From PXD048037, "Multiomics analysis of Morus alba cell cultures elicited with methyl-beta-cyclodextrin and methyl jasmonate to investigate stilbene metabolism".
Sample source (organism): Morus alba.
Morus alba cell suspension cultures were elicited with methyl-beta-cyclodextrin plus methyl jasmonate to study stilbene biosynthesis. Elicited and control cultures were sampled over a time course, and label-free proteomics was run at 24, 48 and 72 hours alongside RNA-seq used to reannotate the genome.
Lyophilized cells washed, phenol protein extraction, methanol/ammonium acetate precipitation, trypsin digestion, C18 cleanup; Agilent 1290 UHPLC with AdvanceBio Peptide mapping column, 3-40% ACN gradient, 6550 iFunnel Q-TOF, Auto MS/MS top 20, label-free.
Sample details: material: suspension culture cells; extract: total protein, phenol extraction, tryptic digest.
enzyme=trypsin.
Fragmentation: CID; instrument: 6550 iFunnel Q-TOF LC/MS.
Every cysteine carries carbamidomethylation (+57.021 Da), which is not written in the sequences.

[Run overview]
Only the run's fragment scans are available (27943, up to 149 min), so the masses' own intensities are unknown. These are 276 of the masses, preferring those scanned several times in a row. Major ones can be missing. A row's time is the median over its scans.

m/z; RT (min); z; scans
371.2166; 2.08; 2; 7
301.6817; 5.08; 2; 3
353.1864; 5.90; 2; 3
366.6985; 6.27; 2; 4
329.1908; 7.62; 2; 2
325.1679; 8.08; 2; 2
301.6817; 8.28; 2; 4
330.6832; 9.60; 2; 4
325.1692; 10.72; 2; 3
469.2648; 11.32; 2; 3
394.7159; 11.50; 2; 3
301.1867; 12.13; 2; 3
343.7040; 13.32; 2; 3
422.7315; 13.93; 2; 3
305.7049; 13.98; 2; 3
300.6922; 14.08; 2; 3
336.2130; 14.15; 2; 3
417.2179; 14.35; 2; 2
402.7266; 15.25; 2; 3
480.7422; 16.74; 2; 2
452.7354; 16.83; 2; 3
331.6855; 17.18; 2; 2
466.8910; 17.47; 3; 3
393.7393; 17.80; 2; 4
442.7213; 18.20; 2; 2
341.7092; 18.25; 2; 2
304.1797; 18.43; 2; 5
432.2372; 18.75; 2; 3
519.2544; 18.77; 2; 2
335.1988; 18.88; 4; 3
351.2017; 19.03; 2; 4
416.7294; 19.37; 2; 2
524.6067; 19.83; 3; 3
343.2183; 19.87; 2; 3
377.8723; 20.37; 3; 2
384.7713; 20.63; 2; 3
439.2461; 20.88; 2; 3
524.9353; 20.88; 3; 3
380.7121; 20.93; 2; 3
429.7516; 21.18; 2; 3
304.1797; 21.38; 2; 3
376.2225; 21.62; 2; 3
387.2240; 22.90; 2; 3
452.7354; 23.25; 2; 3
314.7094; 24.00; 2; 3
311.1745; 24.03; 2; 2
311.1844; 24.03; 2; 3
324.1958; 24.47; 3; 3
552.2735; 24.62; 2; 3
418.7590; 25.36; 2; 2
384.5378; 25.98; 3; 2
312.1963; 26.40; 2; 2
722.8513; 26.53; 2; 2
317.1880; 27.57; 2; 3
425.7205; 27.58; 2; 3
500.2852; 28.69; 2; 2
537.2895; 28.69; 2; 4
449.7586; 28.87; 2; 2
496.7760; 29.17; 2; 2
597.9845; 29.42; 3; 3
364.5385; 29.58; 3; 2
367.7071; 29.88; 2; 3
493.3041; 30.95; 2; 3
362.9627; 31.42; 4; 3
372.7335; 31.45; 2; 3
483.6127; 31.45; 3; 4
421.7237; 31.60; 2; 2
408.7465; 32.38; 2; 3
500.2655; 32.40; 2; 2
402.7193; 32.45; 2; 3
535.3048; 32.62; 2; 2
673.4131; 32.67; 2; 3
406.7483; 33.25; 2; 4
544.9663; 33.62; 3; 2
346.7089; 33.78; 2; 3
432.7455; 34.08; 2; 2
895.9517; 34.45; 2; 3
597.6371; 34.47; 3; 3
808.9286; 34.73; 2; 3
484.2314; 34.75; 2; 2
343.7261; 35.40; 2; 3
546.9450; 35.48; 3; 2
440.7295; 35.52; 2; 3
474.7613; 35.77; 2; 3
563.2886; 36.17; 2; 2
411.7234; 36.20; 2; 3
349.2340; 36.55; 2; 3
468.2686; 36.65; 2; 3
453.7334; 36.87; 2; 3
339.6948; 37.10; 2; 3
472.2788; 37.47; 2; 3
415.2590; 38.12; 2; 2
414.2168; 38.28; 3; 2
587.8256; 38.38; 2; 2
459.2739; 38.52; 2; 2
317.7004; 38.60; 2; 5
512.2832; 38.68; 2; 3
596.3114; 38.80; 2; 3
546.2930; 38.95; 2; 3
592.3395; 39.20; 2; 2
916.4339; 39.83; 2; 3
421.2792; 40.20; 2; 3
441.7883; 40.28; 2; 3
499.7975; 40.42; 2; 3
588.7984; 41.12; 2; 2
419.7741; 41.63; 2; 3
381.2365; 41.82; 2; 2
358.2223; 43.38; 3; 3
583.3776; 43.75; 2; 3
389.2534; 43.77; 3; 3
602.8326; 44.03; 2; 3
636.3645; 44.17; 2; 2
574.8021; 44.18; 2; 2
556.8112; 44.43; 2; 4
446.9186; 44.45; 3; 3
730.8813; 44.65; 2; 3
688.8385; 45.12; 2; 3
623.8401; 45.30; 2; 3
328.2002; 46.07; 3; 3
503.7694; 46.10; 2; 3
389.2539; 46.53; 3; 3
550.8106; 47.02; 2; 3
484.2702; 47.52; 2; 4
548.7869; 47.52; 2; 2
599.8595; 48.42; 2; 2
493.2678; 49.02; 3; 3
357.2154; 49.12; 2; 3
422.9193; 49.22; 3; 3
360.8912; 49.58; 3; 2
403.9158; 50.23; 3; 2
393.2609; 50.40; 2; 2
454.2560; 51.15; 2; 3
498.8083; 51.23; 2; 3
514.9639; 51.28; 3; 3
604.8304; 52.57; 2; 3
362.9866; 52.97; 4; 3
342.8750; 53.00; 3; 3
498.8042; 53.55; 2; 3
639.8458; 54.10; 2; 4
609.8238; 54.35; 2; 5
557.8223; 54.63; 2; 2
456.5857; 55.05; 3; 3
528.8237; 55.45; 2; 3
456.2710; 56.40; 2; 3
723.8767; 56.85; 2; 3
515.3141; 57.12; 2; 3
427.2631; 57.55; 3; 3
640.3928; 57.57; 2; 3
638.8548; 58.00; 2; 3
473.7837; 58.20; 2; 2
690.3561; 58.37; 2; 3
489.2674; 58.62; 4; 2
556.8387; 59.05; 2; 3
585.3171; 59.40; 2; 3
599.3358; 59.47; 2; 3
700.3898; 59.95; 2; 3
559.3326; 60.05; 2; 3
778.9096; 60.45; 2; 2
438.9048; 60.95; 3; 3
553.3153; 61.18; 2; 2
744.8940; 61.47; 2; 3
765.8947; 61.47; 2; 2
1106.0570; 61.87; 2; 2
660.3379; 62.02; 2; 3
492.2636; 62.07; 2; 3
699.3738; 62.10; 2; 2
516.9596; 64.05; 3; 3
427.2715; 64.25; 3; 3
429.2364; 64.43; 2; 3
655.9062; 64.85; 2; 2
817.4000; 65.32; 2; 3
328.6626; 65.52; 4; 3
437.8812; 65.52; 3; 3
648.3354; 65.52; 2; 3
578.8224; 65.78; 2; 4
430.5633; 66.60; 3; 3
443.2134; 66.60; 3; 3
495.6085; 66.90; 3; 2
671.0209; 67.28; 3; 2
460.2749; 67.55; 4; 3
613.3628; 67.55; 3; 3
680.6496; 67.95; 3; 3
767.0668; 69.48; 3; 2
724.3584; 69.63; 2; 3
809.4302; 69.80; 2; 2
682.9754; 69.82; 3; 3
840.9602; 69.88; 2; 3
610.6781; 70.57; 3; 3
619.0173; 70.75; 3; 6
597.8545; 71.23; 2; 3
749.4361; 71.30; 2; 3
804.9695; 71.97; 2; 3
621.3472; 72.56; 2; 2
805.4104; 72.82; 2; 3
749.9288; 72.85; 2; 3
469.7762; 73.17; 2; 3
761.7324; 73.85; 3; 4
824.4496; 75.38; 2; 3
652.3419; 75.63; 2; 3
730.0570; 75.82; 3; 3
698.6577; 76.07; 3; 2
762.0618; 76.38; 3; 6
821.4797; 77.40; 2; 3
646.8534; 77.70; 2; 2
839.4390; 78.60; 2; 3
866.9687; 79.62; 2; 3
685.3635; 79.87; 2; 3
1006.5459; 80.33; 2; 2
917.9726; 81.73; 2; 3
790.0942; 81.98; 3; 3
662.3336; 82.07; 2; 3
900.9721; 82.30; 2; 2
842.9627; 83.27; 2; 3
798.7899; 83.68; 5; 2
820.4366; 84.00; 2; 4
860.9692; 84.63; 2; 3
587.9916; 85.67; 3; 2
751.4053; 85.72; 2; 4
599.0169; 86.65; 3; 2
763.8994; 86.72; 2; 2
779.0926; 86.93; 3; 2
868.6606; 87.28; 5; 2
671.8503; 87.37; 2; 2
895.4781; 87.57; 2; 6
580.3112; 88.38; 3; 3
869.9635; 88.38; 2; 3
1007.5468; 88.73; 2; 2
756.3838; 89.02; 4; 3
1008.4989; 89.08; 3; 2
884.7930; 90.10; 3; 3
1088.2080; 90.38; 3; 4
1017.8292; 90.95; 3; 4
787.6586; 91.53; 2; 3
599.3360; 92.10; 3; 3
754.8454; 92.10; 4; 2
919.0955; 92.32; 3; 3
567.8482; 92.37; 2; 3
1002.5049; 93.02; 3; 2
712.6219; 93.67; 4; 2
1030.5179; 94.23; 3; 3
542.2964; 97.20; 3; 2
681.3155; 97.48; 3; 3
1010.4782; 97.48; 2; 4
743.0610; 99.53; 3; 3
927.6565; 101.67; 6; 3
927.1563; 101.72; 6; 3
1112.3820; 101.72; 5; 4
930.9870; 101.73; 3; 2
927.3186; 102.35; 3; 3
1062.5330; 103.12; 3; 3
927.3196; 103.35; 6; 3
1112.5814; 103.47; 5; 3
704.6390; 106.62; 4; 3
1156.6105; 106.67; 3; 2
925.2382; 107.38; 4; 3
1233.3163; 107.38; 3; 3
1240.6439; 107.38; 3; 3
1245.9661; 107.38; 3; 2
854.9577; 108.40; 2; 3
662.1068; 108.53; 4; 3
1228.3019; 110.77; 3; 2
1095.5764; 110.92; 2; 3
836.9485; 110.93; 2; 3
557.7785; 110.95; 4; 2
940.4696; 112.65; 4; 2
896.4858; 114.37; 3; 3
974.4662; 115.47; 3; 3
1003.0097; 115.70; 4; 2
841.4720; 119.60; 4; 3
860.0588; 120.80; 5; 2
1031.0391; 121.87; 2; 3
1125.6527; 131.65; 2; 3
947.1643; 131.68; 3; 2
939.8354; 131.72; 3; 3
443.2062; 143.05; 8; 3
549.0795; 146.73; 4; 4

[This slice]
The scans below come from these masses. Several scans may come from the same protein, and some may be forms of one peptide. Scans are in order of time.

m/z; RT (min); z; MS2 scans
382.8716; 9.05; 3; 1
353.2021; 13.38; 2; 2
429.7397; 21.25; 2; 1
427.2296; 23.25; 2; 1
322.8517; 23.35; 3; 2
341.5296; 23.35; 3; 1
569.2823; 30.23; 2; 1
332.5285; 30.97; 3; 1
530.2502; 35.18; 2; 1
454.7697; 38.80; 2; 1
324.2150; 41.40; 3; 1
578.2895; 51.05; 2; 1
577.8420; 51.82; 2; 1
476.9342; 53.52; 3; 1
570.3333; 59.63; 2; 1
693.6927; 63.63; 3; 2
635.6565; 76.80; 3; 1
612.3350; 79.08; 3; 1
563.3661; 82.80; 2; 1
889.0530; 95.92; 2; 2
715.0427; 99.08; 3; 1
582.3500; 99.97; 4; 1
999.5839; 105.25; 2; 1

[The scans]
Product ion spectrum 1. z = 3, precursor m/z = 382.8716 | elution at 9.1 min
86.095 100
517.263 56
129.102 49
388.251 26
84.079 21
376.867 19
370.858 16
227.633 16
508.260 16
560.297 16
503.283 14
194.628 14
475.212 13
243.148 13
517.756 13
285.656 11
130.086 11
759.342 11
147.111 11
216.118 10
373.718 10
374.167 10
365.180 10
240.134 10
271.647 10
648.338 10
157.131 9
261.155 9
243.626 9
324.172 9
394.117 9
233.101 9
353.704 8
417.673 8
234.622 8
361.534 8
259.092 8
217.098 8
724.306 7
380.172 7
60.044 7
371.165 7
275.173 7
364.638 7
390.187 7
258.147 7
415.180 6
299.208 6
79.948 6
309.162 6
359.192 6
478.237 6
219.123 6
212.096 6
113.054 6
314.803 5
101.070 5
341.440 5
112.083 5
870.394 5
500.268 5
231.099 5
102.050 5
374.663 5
Best match: IKEESGDLQK
Conf.: 99%
Other contenders: none found
From: Protein SGT1 homolog (L484_014214, W9S0A6, Morus notabilis)
Labelled peaks:
m/z 60.04: immonium S
m/z 84.08: immonium K-NH3
m/z 86.10: immonium L/I
m/z 101.07: immonium Q
m/z 129.10: y1-H2O+
m/z 130.09: y1-NH3+
m/z 147.11: y1+
m/z 194.63: y3++
m/z 243.63: y4-NH3++
m/z 258.15: y2-NH3+
m/z 259.09: internal EE
m/z 271.65: y5-H2O++
m/z 275.17: y2+
m/z 324.17: y6++
m/z 371.17: b7-H2O++
m/z 376.87: precursor-H2O+++
m/z 380.17: b7++
m/z 388.25: y3+
m/z 500.27: b4+
m/z 503.28: y4+
m/z 508.26: y9-H2O++
m/z 517.26: y9++
m/z 560.30: y5+
m/z 759.34: b7+

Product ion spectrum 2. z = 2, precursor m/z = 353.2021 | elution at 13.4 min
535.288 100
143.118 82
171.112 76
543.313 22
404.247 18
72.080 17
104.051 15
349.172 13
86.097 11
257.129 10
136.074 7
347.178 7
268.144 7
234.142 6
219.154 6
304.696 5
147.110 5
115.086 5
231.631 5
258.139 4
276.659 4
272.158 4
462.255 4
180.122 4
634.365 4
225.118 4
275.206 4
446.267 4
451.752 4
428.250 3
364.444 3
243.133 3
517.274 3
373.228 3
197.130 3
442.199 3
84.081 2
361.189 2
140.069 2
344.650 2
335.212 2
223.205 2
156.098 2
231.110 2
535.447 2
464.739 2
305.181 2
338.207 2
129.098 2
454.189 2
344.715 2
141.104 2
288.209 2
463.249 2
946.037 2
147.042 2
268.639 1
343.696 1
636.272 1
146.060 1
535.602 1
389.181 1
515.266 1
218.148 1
Best match: AVMVSAK
Conf.: 98%
Other contenders: none found
From: Poly(RC)-binding protein 1 (L484_024555, W9RHP7, Morus notabilis)
Labelled peaks:
m/z 72.08: immonium V
m/z 84.08: immonium K-NH3
m/z 104.05: immonium M
m/z 143.12: a2+
m/z 147.11: y1+
m/z 171.11: b2+
m/z 218.15: y2+
m/z 268.14: y5++
m/z 305.18: y3+
m/z 389.18: internal MVSA
m/z 404.25: y4+
m/z 517.27: y5-H2O+
m/z 535.29: y5+
m/z 634.37: y6+

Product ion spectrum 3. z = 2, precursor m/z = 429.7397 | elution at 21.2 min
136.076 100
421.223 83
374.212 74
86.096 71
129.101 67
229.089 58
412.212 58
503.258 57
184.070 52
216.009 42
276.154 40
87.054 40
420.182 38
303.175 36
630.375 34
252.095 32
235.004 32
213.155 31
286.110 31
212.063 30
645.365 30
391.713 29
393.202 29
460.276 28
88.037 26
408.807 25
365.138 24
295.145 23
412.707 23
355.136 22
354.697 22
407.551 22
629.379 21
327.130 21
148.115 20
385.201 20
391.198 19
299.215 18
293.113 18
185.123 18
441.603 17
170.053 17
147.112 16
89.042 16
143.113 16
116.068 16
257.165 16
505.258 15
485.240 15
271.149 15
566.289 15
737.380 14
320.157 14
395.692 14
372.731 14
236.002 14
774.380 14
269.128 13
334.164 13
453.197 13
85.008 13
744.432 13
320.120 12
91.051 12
Best match: NNGLALEK
Conf.: 99%
Other contenders: none found
From: a variant or close relative of DNA/RNA-binding protein Alba-like domain-containing protein (L484_022390, W9QSY7, Morus notabilis)
Labelled peaks:
m/z 86.10: immonium L/I
m/z 87.05: a1+
m/z 129.10: y1-H2O+
m/z 147.11: y1+
m/z 212.06: b2-NH3+
m/z 229.09: b2+
m/z 276.15: y2+
m/z 286.11: b3+
m/z 421.22: precursor-NH3++
m/z 453.20: b5-NH3+
m/z 460.28: y4+
m/z 566.29: b6-NH3+
m/z 630.38: y6+
m/z 744.43: y7+

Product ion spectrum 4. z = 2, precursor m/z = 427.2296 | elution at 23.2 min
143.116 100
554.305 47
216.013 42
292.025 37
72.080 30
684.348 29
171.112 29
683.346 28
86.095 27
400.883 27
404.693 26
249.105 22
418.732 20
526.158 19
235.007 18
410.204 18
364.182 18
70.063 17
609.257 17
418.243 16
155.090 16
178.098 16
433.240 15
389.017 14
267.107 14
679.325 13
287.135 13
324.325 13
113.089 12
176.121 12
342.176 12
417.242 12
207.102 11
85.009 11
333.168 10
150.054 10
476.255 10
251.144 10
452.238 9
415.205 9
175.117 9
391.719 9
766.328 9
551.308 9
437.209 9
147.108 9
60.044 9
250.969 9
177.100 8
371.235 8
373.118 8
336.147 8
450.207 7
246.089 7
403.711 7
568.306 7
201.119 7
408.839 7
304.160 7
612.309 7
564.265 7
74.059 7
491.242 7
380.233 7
Best match: AVEHLER
Conf.: 99%
Other contenders: none found
From: T-complex protein 1 subunit epsilon (L484_027635, W9RKH7, Morus notabilis)
Labelled peaks:
m/z 72.08: immonium V
m/z 86.10: immonium L/I
m/z 143.12: a2+
m/z 171.11: b2+
m/z 175.12: y1+
m/z 287.14: y2-NH3+
m/z 304.16: y2+
m/z 333.17: y5-H2O++
m/z 342.18: y5++
m/z 391.72: y6++
m/z 417.24: y3+
m/z 437.21: b4+
m/z 554.31: y4+
m/z 679.33: b6+
m/z 683.35: y5+

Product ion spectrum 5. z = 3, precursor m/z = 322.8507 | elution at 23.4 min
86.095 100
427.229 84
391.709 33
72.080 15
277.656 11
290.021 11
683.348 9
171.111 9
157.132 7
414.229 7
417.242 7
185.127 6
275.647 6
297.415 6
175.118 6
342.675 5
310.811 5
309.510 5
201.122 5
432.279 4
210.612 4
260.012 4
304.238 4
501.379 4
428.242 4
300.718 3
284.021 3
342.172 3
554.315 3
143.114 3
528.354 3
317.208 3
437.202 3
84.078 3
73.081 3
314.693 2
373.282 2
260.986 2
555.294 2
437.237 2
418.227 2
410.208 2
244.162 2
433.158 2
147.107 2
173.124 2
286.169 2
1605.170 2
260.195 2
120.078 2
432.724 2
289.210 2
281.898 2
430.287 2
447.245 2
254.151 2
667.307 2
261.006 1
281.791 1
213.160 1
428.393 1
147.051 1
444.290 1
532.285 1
Against scan 4, this peptide measures about 113.09 Da heavier. The peaks in common include that scan's y1+, y3+, y4+, y5+, y5++ and y6++.
Best match: IAVEHLER
Conf.: 99%
Other contenders: none found
From: T-complex protein 1 subunit epsilon (L484_027635, W9RKH7, Morus notabilis)
Labelled peaks:
m/z 72.08: immonium V
m/z 86.10: immonium L/I
m/z 157.13: a2+
m/z 171.11: internal AV
m/z 175.12: y1+
m/z 185.13: b2+
m/z 275.65: b5++
m/z 277.66: y4++
m/z 342.17: y5++
m/z 391.71: y6++
m/z 417.24: y3+
m/z 418.23: y7-H2O++
m/z 427.23: y7++
m/z 532.29: b5-H2O+
m/z 554.32: y4+
m/z 683.35: y5+

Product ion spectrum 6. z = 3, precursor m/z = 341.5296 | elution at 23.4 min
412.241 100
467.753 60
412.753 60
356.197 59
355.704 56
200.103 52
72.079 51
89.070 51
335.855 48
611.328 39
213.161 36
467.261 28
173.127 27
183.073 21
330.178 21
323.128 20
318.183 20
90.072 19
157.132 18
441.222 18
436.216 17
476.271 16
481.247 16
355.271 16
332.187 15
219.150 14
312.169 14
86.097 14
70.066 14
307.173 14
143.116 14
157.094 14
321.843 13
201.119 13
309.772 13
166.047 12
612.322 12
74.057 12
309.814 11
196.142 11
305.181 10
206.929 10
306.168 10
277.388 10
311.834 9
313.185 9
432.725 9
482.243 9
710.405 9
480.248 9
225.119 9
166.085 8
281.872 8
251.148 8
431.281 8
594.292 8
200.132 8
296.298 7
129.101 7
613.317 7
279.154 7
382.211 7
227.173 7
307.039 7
Best match: AQLVGIHER
Conf.: 99%
Other contenders: none found
From: Uncharacterized protein (L484_017218, W9R616, Morus notabilis)
Labelled peaks:
m/z 72.08: immonium V
m/z 86.10: immonium L/I
m/z 183.07: b2-NH3+
m/z 200.10: b2+
m/z 213.16: internal LV
m/z 306.17: y5++
m/z 313.19: b3+
m/z 335.86: precursor-NH3+++
m/z 355.70: y6++
m/z 412.24: y7++
m/z 441.22: y3+
m/z 467.26: y8-H2O++
m/z 467.75: y8-NH3++
m/z 476.27: y8++
m/z 594.29: y5-NH3+
m/z 611.33: y5+
m/z 710.41: y6+

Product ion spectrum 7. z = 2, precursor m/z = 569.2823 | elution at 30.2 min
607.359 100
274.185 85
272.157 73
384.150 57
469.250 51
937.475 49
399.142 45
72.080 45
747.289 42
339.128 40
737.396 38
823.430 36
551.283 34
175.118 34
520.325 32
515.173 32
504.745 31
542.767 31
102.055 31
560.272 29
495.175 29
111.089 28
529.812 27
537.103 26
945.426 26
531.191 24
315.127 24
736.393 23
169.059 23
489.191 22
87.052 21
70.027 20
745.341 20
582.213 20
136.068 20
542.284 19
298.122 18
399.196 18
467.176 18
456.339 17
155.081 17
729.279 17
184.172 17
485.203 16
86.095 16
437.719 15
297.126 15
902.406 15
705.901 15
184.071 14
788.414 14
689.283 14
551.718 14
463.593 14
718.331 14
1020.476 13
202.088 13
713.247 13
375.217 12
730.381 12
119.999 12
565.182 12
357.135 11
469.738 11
Best match: EANSESFVVR
Conf.: 99%
Other contenders: none found
From: 2-C-methyl-D-erythritol 4-phosphate cytidylyltransferase, chloroplastic (MCT, A0A1D8KVV6, Morus alba)
Labelled peaks:
m/z 72.08: immonium V
m/z 102.06: a1+
m/z 175.12: y1+
m/z 274.19: y2+
m/z 315.13: b3+
m/z 384.15: b4-H2O+
m/z 469.25: y8++
m/z 520.33: y4+
m/z 560.27: precursor-H2O++
m/z 607.36: y5+
m/z 736.39: y6+
m/z 747.29: b7-H2O+
m/z 823.43: y7+
m/z 937.48: y8+
m/z 945.43: b9-H2O+

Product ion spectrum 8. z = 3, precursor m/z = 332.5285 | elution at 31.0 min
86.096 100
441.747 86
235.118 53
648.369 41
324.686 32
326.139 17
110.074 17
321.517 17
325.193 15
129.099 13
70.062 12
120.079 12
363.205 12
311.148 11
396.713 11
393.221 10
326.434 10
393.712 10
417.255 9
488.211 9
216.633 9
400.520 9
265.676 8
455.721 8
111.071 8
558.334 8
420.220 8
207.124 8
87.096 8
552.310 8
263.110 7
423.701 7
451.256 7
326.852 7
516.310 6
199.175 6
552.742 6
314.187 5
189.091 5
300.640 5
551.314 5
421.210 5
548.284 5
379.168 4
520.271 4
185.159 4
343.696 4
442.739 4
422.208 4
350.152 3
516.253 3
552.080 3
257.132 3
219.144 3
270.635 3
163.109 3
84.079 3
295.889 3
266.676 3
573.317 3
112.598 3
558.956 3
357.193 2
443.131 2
Best match: LPHPLQYK
Conf.: 98%
Other contenders: none found
From: DNA-directed RNA polymerase RBP11-like dimerisation domain-containing protein (L484_004214, W9RE93, Morus notabilis)
Labelled peaks:
m/z 70.06: immonium P
m/z 84.08: immonium K-NH3
m/z 86.10: immonium L/I
m/z 110.07: immonium H
m/z 207.12: internal PH-CO
m/z 235.12: internal PH
m/z 324.69: y5++
m/z 326.85: precursor-NH3+++
m/z 343.70: b6++
m/z 393.22: y6++
m/z 420.22: y3-H2O+
m/z 421.21: y3-NH3+
m/z 441.75: y7++
m/z 551.31: y4+
m/z 558.33: b5+
m/z 648.37: y5+

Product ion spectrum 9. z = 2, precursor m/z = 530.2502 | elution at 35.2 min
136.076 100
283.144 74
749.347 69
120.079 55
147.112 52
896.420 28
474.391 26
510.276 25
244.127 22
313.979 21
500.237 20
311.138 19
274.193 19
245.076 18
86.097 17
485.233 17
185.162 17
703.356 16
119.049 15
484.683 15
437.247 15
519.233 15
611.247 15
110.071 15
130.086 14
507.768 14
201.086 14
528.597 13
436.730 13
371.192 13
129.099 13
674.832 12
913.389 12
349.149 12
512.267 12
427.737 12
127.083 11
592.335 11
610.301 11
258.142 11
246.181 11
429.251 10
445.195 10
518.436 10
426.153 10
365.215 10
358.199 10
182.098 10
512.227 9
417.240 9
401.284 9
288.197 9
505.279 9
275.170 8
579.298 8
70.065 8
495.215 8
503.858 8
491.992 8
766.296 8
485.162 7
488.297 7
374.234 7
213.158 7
Best match: YFDEMVQK
Conf.: 90%
Other contenders: none found
From: T-complex protein 1 subunit epsilon (L484_027635, W9RKH7, Morus notabilis)
Labelled peaks:
m/z 120.08: immonium F
m/z 130.09: y1-NH3+
m/z 136.08: immonium Y
m/z 147.11: y1+
m/z 245.08: internal DE
m/z 258.14: y2-NH3+
m/z 275.17: y2+
m/z 283.14: a2+
m/z 311.14: b2+
m/z 374.23: y3+
m/z 505.28: y4+
m/z 749.35: y6+
m/z 896.42: y7+

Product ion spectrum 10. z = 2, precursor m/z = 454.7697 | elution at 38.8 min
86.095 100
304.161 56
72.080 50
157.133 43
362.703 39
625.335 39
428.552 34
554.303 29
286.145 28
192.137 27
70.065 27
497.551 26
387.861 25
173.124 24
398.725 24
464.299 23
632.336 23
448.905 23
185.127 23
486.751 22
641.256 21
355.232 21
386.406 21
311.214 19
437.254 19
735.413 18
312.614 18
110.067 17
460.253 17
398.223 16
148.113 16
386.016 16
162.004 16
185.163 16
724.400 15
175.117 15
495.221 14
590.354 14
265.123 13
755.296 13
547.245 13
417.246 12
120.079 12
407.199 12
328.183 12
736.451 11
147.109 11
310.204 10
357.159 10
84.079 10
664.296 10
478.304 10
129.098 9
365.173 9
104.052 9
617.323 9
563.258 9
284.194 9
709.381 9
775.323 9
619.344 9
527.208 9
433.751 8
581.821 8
Best match: LAVAHLER
Conf.: 99%
Other contenders: none found
From: T-complex protein 1 subunit epsilon (L484_027635, W9RKH7, Morus notabilis)
Labelled peaks:
m/z 72.08: immonium V
m/z 86.10: immonium L/I
m/z 157.13: a2+
m/z 175.12: y1+
m/z 185.13: b2+
m/z 284.19: b3+
m/z 286.15: y2-H2O+
m/z 304.16: y2+
m/z 355.23: b4+
m/z 362.70: y6++
m/z 398.22: y7++
m/z 417.25: y3+
m/z 554.30: y4+
m/z 625.34: y5+
m/z 724.40: y6+

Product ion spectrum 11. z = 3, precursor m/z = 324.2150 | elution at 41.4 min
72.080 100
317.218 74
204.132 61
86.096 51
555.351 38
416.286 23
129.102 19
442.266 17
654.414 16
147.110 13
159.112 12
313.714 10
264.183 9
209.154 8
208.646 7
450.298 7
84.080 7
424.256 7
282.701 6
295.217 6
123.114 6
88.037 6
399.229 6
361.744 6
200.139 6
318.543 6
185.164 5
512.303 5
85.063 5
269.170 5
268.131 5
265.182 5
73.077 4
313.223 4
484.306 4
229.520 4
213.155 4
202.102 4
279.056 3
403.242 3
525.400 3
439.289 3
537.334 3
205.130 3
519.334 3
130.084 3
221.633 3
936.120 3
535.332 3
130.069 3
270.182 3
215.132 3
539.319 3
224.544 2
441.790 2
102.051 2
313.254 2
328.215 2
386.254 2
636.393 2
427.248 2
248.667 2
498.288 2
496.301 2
Best match: AKIEIVLGK
Conf.: 99%
Other contenders: none found
From: DNA/RNA-binding protein Alba-like domain-containing protein (L484_022390, W9QSY7, Morus notabilis)
Labelled peaks:
m/z 72.08: immonium V
m/z 84.08: immonium K-NH3
m/z 86.10: immonium L/I
m/z 129.10: y1-H2O+
m/z 130.08: y1-NH3+
m/z 147.11: y1+
m/z 159.11: y3++
m/z 200.14: b2+
m/z 204.13: y2+
m/z 208.65: y4++
m/z 221.63: b4++
m/z 269.17: b5-H2O++
m/z 270.18: internal VLG
m/z 295.22: b3-H2O+
m/z 313.22: b3+
m/z 317.22: y3+
m/z 318.54: precursor-NH3+++
m/z 386.25: y7++
m/z 416.29: y4+
m/z 424.26: b4-H2O+
m/z 441.79: y8-NH3++
m/z 442.27: b4+
m/z 450.30: y8++
m/z 537.33: b5-H2O+
m/z 555.35: b5+
m/z 654.41: b6+

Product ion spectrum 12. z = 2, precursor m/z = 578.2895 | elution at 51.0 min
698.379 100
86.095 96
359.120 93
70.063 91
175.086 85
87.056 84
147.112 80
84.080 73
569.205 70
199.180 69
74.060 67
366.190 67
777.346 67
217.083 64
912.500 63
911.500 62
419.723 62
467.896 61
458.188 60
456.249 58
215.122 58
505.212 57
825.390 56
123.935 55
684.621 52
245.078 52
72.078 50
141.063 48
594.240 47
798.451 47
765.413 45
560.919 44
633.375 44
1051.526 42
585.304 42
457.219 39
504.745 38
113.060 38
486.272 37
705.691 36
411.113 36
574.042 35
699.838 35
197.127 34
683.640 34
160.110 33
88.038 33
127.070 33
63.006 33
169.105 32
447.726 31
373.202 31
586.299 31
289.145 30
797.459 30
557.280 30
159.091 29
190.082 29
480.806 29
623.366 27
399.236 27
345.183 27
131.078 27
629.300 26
Best match: DENVLFAGYK
Conf.: 95%
Other contenders: none found
From: DNA-directed RNA polymerase RBP11-like dimerisation domain-containing protein (L484_004214, W9RE93, Morus notabilis)
Labelled peaks:
m/z 72.08: immonium V
m/z 84.08: immonium K-NH3
m/z 86.10: immonium L/I
m/z 87.06: immonium N
m/z 88.04: a1+
m/z 147.11: y1+
m/z 217.08: a2+
m/z 245.08: b2+
m/z 359.12: b3+
m/z 399.24: y7++
m/z 456.25: y8++
m/z 458.19: b4+
m/z 585.30: y5+
m/z 698.38: y6+
m/z 797.46: y7+
m/z 911.50: y8+
m/z 912.50: y8+ M+1

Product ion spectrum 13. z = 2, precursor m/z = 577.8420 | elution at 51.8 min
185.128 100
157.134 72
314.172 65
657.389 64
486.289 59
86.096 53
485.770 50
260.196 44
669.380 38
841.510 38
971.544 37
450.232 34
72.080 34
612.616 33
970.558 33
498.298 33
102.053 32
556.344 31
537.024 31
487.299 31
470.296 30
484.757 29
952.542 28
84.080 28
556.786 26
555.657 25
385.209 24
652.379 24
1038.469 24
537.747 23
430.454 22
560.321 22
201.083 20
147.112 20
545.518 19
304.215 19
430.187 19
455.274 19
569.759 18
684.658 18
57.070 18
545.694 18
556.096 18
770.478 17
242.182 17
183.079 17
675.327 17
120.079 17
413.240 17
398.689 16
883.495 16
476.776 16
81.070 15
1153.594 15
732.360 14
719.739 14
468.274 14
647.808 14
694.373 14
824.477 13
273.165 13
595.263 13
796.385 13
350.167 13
Best match: ALEALK(carb)PELK
Conf.: 90%
Other contenders: none found
From: Malate dehydrogenase (L484_015952, W9QNR6, Morus notabilis)
Labelled peaks:
m/z 84.08: immonium K-NH3
m/z 86.10: immonium L/I
m/z 102.05: immonium E
m/z 147.11: y1+
m/z 157.13: a2+
m/z 185.13: b2+
m/z 260.20: y2+
m/z 314.17: b3+
m/z 385.21: b4+
m/z 468.27: y4-H2O+
m/z 470.30: a5+
m/z 476.78: y8-H2O++
m/z 486.29: y4+
m/z 498.30: b5+
m/z 652.38: b6-NH3+
m/z 657.39: y5+
m/z 669.38: b6+
m/z 770.48: y6+
m/z 824.48: y7-NH3+
m/z 841.51: y7+
m/z 952.54: y8-H2O+
m/z 970.56: y8+

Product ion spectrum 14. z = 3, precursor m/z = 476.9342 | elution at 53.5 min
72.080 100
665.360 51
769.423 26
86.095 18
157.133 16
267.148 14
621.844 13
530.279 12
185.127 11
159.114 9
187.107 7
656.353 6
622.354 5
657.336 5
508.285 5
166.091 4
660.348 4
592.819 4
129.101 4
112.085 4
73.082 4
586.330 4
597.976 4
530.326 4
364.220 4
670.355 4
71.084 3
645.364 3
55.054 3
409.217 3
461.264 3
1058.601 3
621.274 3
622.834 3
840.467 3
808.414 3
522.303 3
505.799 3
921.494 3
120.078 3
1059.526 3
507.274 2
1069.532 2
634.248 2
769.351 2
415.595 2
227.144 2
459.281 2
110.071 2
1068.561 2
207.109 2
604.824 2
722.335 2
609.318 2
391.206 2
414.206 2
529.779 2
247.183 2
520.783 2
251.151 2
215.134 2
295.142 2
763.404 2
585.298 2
Best match: VSALHLYDVANVK
Conf.: 99%
Other contenders: none found
From: Malate dehydrogenase (L484_015952, W9QNR6, Morus notabilis)
Labelled peaks:
m/z 72.08: immonium V
m/z 73.08: immonium V M+1
m/z 86.10: immonium L/I
m/z 110.07: immonium H
m/z 129.10: y1-H2O+
m/z 157.13: internal AL-CO
m/z 159.11: a2+
m/z 185.13: internal AL
m/z 187.11: b2+
m/z 251.15: internal LH
m/z 409.22: internal SALH
m/z 461.26: y8++
m/z 508.29: b5+
m/z 520.78: y9-H2O++
m/z 529.78: y9++
m/z 530.33: y5+
m/z 586.33: y10++
m/z 621.84: y11++
m/z 645.36: y6+
m/z 656.35: y12-H2O++
m/z 665.36: y12++
m/z 808.41: y7+
m/z 921.49: y8+

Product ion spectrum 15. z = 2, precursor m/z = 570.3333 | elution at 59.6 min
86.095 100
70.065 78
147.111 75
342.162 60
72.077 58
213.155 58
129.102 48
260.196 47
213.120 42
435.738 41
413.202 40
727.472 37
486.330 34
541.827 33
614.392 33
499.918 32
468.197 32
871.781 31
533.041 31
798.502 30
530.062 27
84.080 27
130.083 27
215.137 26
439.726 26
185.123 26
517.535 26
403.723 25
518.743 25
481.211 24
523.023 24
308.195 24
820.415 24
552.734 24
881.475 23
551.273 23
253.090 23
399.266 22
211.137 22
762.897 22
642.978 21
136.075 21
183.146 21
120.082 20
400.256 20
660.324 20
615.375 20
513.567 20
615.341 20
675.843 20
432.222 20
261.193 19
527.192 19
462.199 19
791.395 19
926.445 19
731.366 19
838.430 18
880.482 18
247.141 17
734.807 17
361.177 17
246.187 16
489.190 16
Best match: (fo)-ALEALKPELK
Conf.: 90%
Other contenders: none found
From: Malate dehydrogenase (L484_015952, W9QNR6, Morus notabilis)
Labelled peaks:
m/z 70.07: immonium P
m/z 84.08: immonium K-NH3
m/z 86.10: immonium L/I
m/z 129.10: y1-H2O+
m/z 147.11: y1+
m/z 213.12: b2+
m/z 260.20: y2+
m/z 342.16: b3+
m/z 413.20: b4+
m/z 432.22: b8-NH3++
m/z 614.39: y5+
m/z 727.47: y6+
m/z 798.50: y7+
m/z 880.48: b8+

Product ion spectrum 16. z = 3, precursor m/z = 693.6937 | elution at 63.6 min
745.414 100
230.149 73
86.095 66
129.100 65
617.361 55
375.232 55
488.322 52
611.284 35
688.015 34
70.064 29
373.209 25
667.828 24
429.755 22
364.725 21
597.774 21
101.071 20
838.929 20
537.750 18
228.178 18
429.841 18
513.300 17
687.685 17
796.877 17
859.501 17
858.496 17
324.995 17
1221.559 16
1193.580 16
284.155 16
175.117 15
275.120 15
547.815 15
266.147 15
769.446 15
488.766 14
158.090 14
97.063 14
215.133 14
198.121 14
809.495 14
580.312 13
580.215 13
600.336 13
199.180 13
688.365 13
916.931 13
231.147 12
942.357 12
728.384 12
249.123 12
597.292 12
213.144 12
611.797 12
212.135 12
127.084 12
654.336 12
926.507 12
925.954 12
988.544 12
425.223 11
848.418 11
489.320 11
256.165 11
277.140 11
Best match: TKPSVSFTDEEIQELTVR
Conf.: 99%
Other contenders: none found
From: Malate dehydrogenase (L484_015952, W9QNR6, Morus notabilis)
Labelled peaks:
m/z 70.06: immonium P
m/z 86.10: immonium L/I
m/z 101.07: immonium Q
m/z 158.09: y1-NH3+
m/z 175.12: y1+
m/z 212.14: b2-H2O+
m/z 230.15: b2+
m/z 249.12: internal FT
m/z 373.21: y6++
m/z 375.23: y3+
m/z 429.76: y7++
m/z 488.32: y4+
m/z 513.30: b5+
m/z 537.75: b10-H2O++
m/z 600.34: b6+
m/z 611.28: b11++
m/z 617.36: y5+
m/z 667.83: b12++
m/z 687.69: precursor-H2O+++
m/z 688.02: precursor-NH3+++
m/z 728.38: y6-NH3+
m/z 745.41: y6+
m/z 858.50: y7+
m/z 859.50: y7+ M+1
m/z 916.93: y16-NH3++
m/z 1221.56: b11+

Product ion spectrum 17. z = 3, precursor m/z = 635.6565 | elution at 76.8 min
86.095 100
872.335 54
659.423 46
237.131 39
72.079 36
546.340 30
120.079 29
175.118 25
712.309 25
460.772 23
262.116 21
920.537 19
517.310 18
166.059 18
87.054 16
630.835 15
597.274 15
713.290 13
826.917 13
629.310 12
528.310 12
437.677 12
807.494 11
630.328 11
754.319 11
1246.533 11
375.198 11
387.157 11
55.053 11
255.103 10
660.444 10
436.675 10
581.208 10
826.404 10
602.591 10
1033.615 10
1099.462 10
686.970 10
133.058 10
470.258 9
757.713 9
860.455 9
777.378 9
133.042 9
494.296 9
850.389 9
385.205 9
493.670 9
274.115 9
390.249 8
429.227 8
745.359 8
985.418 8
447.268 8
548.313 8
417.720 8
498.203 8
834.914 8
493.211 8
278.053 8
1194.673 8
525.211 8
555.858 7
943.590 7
Best match: VHPLVIFNICDCYVR
Conf.: 99%
Other contenders: none found
From: Eukaryotic translation initiation factor 3 subunit F (L484_026379, W9RL72, Morus notabilis)
Labelled peaks:
m/z 72.08: immonium V
m/z 86.10: immonium L/I
m/z 87.05: immonium N
m/z 120.08: immonium F
m/z 133.04: immonium C(cam)
m/z 175.12: y1+
m/z 237.13: b2+
m/z 262.12: internal FN
m/z 375.20: internal IFN
m/z 436.68: y6++
m/z 447.27: b4+
m/z 460.77: b8++
m/z 493.21: y7++
m/z 517.31: b9++
m/z 546.34: b5+
m/z 597.27: y4+
m/z 659.42: b6+
m/z 712.31: y5+
m/z 777.38: y12-H2O++
m/z 826.40: y13-NH3++
m/z 834.91: y13++
m/z 872.34: y6+
m/z 920.54: b8+
m/z 985.42: y7+
m/z 1033.62: b9+
m/z 1099.46: y8+
m/z 1246.53: y9+

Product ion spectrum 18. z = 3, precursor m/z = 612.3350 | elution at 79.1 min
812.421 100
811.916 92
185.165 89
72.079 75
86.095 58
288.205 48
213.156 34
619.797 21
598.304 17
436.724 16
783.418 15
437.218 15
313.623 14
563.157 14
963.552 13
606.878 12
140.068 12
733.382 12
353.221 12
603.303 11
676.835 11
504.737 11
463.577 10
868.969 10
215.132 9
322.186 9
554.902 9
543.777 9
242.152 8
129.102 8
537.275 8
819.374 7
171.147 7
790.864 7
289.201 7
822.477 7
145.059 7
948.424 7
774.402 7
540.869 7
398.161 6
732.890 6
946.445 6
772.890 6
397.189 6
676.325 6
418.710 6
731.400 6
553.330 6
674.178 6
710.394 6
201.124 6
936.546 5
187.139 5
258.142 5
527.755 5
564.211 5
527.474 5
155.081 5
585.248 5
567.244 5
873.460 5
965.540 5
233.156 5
Best match: unknown

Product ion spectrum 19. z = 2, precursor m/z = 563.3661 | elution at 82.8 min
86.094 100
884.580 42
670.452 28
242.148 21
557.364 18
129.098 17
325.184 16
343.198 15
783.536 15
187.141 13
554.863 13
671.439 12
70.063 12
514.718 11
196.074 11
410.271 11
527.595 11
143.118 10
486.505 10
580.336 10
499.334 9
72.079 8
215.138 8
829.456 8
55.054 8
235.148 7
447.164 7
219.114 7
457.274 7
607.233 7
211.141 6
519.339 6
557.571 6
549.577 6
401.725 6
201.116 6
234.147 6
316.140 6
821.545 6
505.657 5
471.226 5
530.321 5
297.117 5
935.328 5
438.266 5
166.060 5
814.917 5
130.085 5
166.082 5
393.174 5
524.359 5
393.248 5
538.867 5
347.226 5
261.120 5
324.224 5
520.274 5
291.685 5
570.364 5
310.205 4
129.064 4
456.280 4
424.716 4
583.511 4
Best match: AGITILPLLSK
Conf.: 99%
Other contenders: none found
From: Malate dehydrogenase (L484_015952, W9QNR6, Morus notabilis)
Labelled peaks:
m/z 70.06: immonium P
m/z 86.09: immonium L/I
m/z 129.06: b2+
m/z 130.09: y1-NH3+
m/z 211.14: internal LP
m/z 215.14: internal IT
m/z 234.15: y2+
m/z 242.15: b3+
m/z 325.18: b4-H2O+
m/z 343.20: b4+
m/z 347.23: y3+
m/z 438.27: b5-H2O+
m/z 456.28: b5+
m/z 499.33: y9++
m/z 519.34: y10-NH3++
m/z 554.86: precursor-NH3++
m/z 557.36: y5+
m/z 670.45: y6+
m/z 783.54: y7+
m/z 884.58: y8+

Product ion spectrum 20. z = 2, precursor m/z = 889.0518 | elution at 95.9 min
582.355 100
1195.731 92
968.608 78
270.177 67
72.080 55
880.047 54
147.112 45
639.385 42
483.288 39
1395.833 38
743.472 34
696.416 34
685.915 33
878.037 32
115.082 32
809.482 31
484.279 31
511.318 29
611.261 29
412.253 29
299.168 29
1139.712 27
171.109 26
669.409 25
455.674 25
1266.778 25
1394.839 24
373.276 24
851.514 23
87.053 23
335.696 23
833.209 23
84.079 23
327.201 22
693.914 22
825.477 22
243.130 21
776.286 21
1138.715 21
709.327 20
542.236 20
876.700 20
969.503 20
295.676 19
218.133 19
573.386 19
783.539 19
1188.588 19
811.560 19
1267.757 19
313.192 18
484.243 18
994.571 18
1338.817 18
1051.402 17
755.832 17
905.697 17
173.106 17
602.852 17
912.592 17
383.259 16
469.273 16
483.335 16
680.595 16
Best match: VAVLGAAGGIGQPLSLLIK
Conf.: 99%
Other contenders: none found
From: Malate dehydrogenase (L484_015952, W9QNR6, Morus notabilis)
Labelled peaks:
m/z 72.08: immonium V
m/z 84.08: immonium K-NH3
m/z 147.11: y1+
m/z 171.11: b2+
m/z 270.18: b3+
m/z 299.17: internal IGQ
m/z 373.28: y3+
m/z 383.26: b4+
m/z 511.32: b6+
m/z 573.39: y5+
m/z 582.36: b7+
m/z 639.39: b8+
m/z 669.41: y14++
m/z 696.42: b9+
m/z 783.54: y7+
m/z 809.48: b10+
m/z 880.05: precursor-H2O++
m/z 968.61: y9+
m/z 994.57: b12+
m/z 1138.72: y11+
m/z 1139.71: y11+ M+1
m/z 1195.73: y12+
m/z 1266.78: y13+
m/z 1394.84: y15+
m/z 1395.83: y15+ M+1

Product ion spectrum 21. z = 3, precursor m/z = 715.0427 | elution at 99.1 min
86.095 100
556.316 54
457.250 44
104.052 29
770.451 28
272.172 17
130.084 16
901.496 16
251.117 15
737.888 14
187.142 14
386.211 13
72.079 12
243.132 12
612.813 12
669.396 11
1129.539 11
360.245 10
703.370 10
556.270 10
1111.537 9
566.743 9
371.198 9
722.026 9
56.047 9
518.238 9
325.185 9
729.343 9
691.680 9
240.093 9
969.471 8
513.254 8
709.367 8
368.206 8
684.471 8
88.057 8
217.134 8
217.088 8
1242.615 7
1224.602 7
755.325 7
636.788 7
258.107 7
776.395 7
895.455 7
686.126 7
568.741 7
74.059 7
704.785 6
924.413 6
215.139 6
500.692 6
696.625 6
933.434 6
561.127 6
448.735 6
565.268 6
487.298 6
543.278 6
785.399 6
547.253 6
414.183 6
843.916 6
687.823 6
Best match: AGELTAQELDTLMTIVANPR
Conf.: 99%
Other contenders: none found
From: 40S ribosomal protein S18 (L484_004459, W9QUI9, Morus notabilis)
Labelled peaks:
m/z 72.08: immonium V
m/z 74.06: immonium T
m/z 86.10: immonium L/I
m/z 104.05: immonium M
m/z 187.14: internal LT-CO
m/z 215.14: internal LT
m/z 243.13: internal EL
m/z 258.11: b3+
m/z 272.17: y2+
m/z 368.21: y3-H2O+
m/z 371.20: b4+
m/z 386.21: y3+
m/z 457.25: y4+
m/z 543.28: b6+
m/z 556.32: y5+
m/z 669.40: y6+
m/z 709.37: precursor-NH3+++
m/z 770.45: y7+
m/z 895.46: b9-H2O+
m/z 901.50: y8+
m/z 1111.54: b11-H2O+
m/z 1129.54: b11+
m/z 1224.60: b12-H2O+
m/z 1242.62: b12+

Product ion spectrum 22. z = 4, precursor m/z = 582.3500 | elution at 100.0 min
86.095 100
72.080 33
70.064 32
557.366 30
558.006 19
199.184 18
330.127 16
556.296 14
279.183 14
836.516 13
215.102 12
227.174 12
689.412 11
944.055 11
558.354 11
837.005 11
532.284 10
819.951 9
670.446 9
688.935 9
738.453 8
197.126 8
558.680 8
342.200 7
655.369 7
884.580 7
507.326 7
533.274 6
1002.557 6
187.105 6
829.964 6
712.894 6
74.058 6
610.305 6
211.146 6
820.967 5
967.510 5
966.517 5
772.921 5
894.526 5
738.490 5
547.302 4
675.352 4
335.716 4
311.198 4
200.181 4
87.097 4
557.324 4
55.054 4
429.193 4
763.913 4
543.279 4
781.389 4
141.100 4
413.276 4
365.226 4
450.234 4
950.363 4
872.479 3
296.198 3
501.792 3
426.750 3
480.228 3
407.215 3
Against scan 19, this peptide measures about 1200.65 Da heavier. The peaks in common include that scan's y5+, y6+ and y8+.
Best match: LIDVDVPVVGGHAGITILPLLSK
Conf.: 90%
Other contenders: none found
From: Malate dehydrogenase (L484_015952, W9QNR6, Morus notabilis)
Labelled peaks:
m/z 70.06: immonium P
m/z 72.08: immonium V
m/z 86.10: immonium L/I
m/z 87.10: immonium L/I M+1
m/z 197.13: internal VP
m/z 199.18: a2+
m/z 215.10: internal DV
m/z 227.17: b2+
m/z 279.18: y5++
m/z 296.20: internal VPV
m/z 330.13: internal DVD
m/z 342.20: b3+
m/z 429.19: internal DVDV
m/z 556.30: b5+
m/z 557.37: y5+
m/z 558.01: y17+++
m/z 655.37: b6+
m/z 670.45: y6+
m/z 712.89: b15-H2O++
m/z 738.45: y15++
m/z 819.95: b17-H2O++
m/z 836.52: y17++
m/z 884.58: y8+

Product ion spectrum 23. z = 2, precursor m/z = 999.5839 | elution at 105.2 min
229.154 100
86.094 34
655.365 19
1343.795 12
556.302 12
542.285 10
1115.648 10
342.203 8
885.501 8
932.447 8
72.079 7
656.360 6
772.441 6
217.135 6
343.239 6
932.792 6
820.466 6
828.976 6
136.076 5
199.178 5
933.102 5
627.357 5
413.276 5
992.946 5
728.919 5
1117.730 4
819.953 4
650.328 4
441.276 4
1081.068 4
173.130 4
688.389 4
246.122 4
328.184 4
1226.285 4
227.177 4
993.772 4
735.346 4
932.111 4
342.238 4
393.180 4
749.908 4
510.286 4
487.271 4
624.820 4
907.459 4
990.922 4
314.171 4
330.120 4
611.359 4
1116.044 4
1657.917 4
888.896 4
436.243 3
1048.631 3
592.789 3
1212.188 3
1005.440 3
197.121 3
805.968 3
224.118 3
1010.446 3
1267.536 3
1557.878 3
Compared with scan 22, this peptide measures about 328.22 Da lighter. The peaks in common include scan 22's b2+, b3+, b5+ and b6+. Shifted by that mass: scan 22's y5+ to 229.15 (y2+ here), y6+ to 342.24 (y3+ here).
Best match: LIDVDVPVVGGHAGITILPL
Conf.: 70%
Other contenders: none found
From: Malate dehydrogenase (L484_015952, W9QNR6, Morus notabilis), if the peptide is right
Labelled peaks:
m/z 72.08: immonium V
m/z 86.09: immonium L/I
m/z 199.18: a2+
m/z 227.18: b2+
m/z 229.15: y2+
m/z 314.17: internal VDV
m/z 328.18: internal IDV
m/z 342.20: b3+
m/z 342.24: y3+
m/z 413.28: a4+
m/z 441.28: b4+
m/z 556.30: b5+
m/z 655.37: b6+
m/z 656.36: b14-H2O++
m/z 772.44: b16++
m/z 819.95: b17-H2O++
m/z 828.98: b17++
m/z 885.50: b18++
m/z 1048.63: y11+
m/z 1343.80: y14+
m/z 1557.88: y16+

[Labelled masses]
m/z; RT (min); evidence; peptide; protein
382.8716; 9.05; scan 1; IKEESGDLQK; Protein SGT1 homolog (W9S0A6)
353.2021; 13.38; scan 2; AVMVSAK; Poly(RC)-binding protein 1 (W9RHP7)
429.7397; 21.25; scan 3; NNGLALEK; a variant or close relative of DNA/RNA-binding protein Alba-like domain-containing protein (W9QSY7)
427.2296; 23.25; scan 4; AVEHLER; T-complex protein 1 subunit epsilon (W9RKH7)
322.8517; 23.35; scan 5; IAVEHLER; T-complex protein 1 subunit epsilon (W9RKH7)
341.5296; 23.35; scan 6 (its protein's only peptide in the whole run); AQLVGIHER; Uncharacterized protein (W9R616) (rests on one peptide)
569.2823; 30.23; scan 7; EANSESFVVR; MCT
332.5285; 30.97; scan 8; LPHPLQYK; DNA-directed RNA polymerase RBP11-like dimerisation domain-containing protein (W9RE93)
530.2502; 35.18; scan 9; YFDEMVQK; T-complex protein 1 subunit epsilon (W9RKH7)
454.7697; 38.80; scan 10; LAVAHLER; T-complex protein 1 subunit epsilon (W9RKH7)
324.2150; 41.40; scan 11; AKIEIVLGK; DNA/RNA-binding protein Alba-like domain-containing protein (W9QSY7)
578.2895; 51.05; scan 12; DENVLFAGYK; DNA-directed RNA polymerase RBP11-like dimerisation domain-containing protein (W9RE93)
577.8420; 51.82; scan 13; ALEALK(carb)PELK; Malate dehydrogenase (W9QNR6)
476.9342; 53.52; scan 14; VSALHLYDVANVK; Malate dehydrogenase (W9QNR6)
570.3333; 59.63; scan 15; (fo)-ALEALKPELK; Malate dehydrogenase (W9QNR6)
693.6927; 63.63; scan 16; TKPSVSFTDEEIQELTVR; Malate dehydrogenase (W9QNR6)
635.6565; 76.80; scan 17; VHPLVIFNICDCYVR; Eukaryotic translation initiation factor 3 subunit F (W9RL72)
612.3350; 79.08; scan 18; unknown; -
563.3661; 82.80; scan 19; AGITILPLLSK; Malate dehydrogenase (W9QNR6)
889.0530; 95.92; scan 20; VAVLGAAGGIGQPLSLLIK; Malate dehydrogenase (W9QNR6)
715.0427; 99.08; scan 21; AGELTAQELDTLMTIVANPR; 40S ribosomal protein S18 (W9QUI9)
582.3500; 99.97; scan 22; LIDVDVPVVGGHAGITILPLLSK; Malate dehydrogenase (W9QNR6)
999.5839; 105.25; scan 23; LIDVDVPVVGGHAGITILPL (uncertain); Malate dehydrogenase (W9QNR6), if the peptide is right

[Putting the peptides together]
- Scans 3 and 11: 2 peptides of DNA/RNA-binding protein Alba-like domain-containing protein (L484_022390, W9QSY7, Morus notabilis) or of its close relatives.
- Scans 4, 5, 9 and 10: 4 peptides of T-complex protein 1 subunit epsilon (L484_027635, W9RKH7, Morus notabilis). These scans cover residues 139-146, 190-197 and 280-287 of its 550 residues.
- Scans 8 and 12: 2 peptides of DNA-directed RNA polymerase RBP11-like dimerisation domain-containing protein (L484_004214, W9RE93, Morus notabilis). These scans cover residues 53-70 of its 107 residues.
- Scans 13, 14, 15, 16, 19, 20 and 22: 6 peptides of Malate dehydrogenase (L484_015952, W9QNR6, Morus notabilis). These scans cover residues 80-98, 103-115, 242-282 and 370-379 of its 396 residues. Scan 23 may belong here too.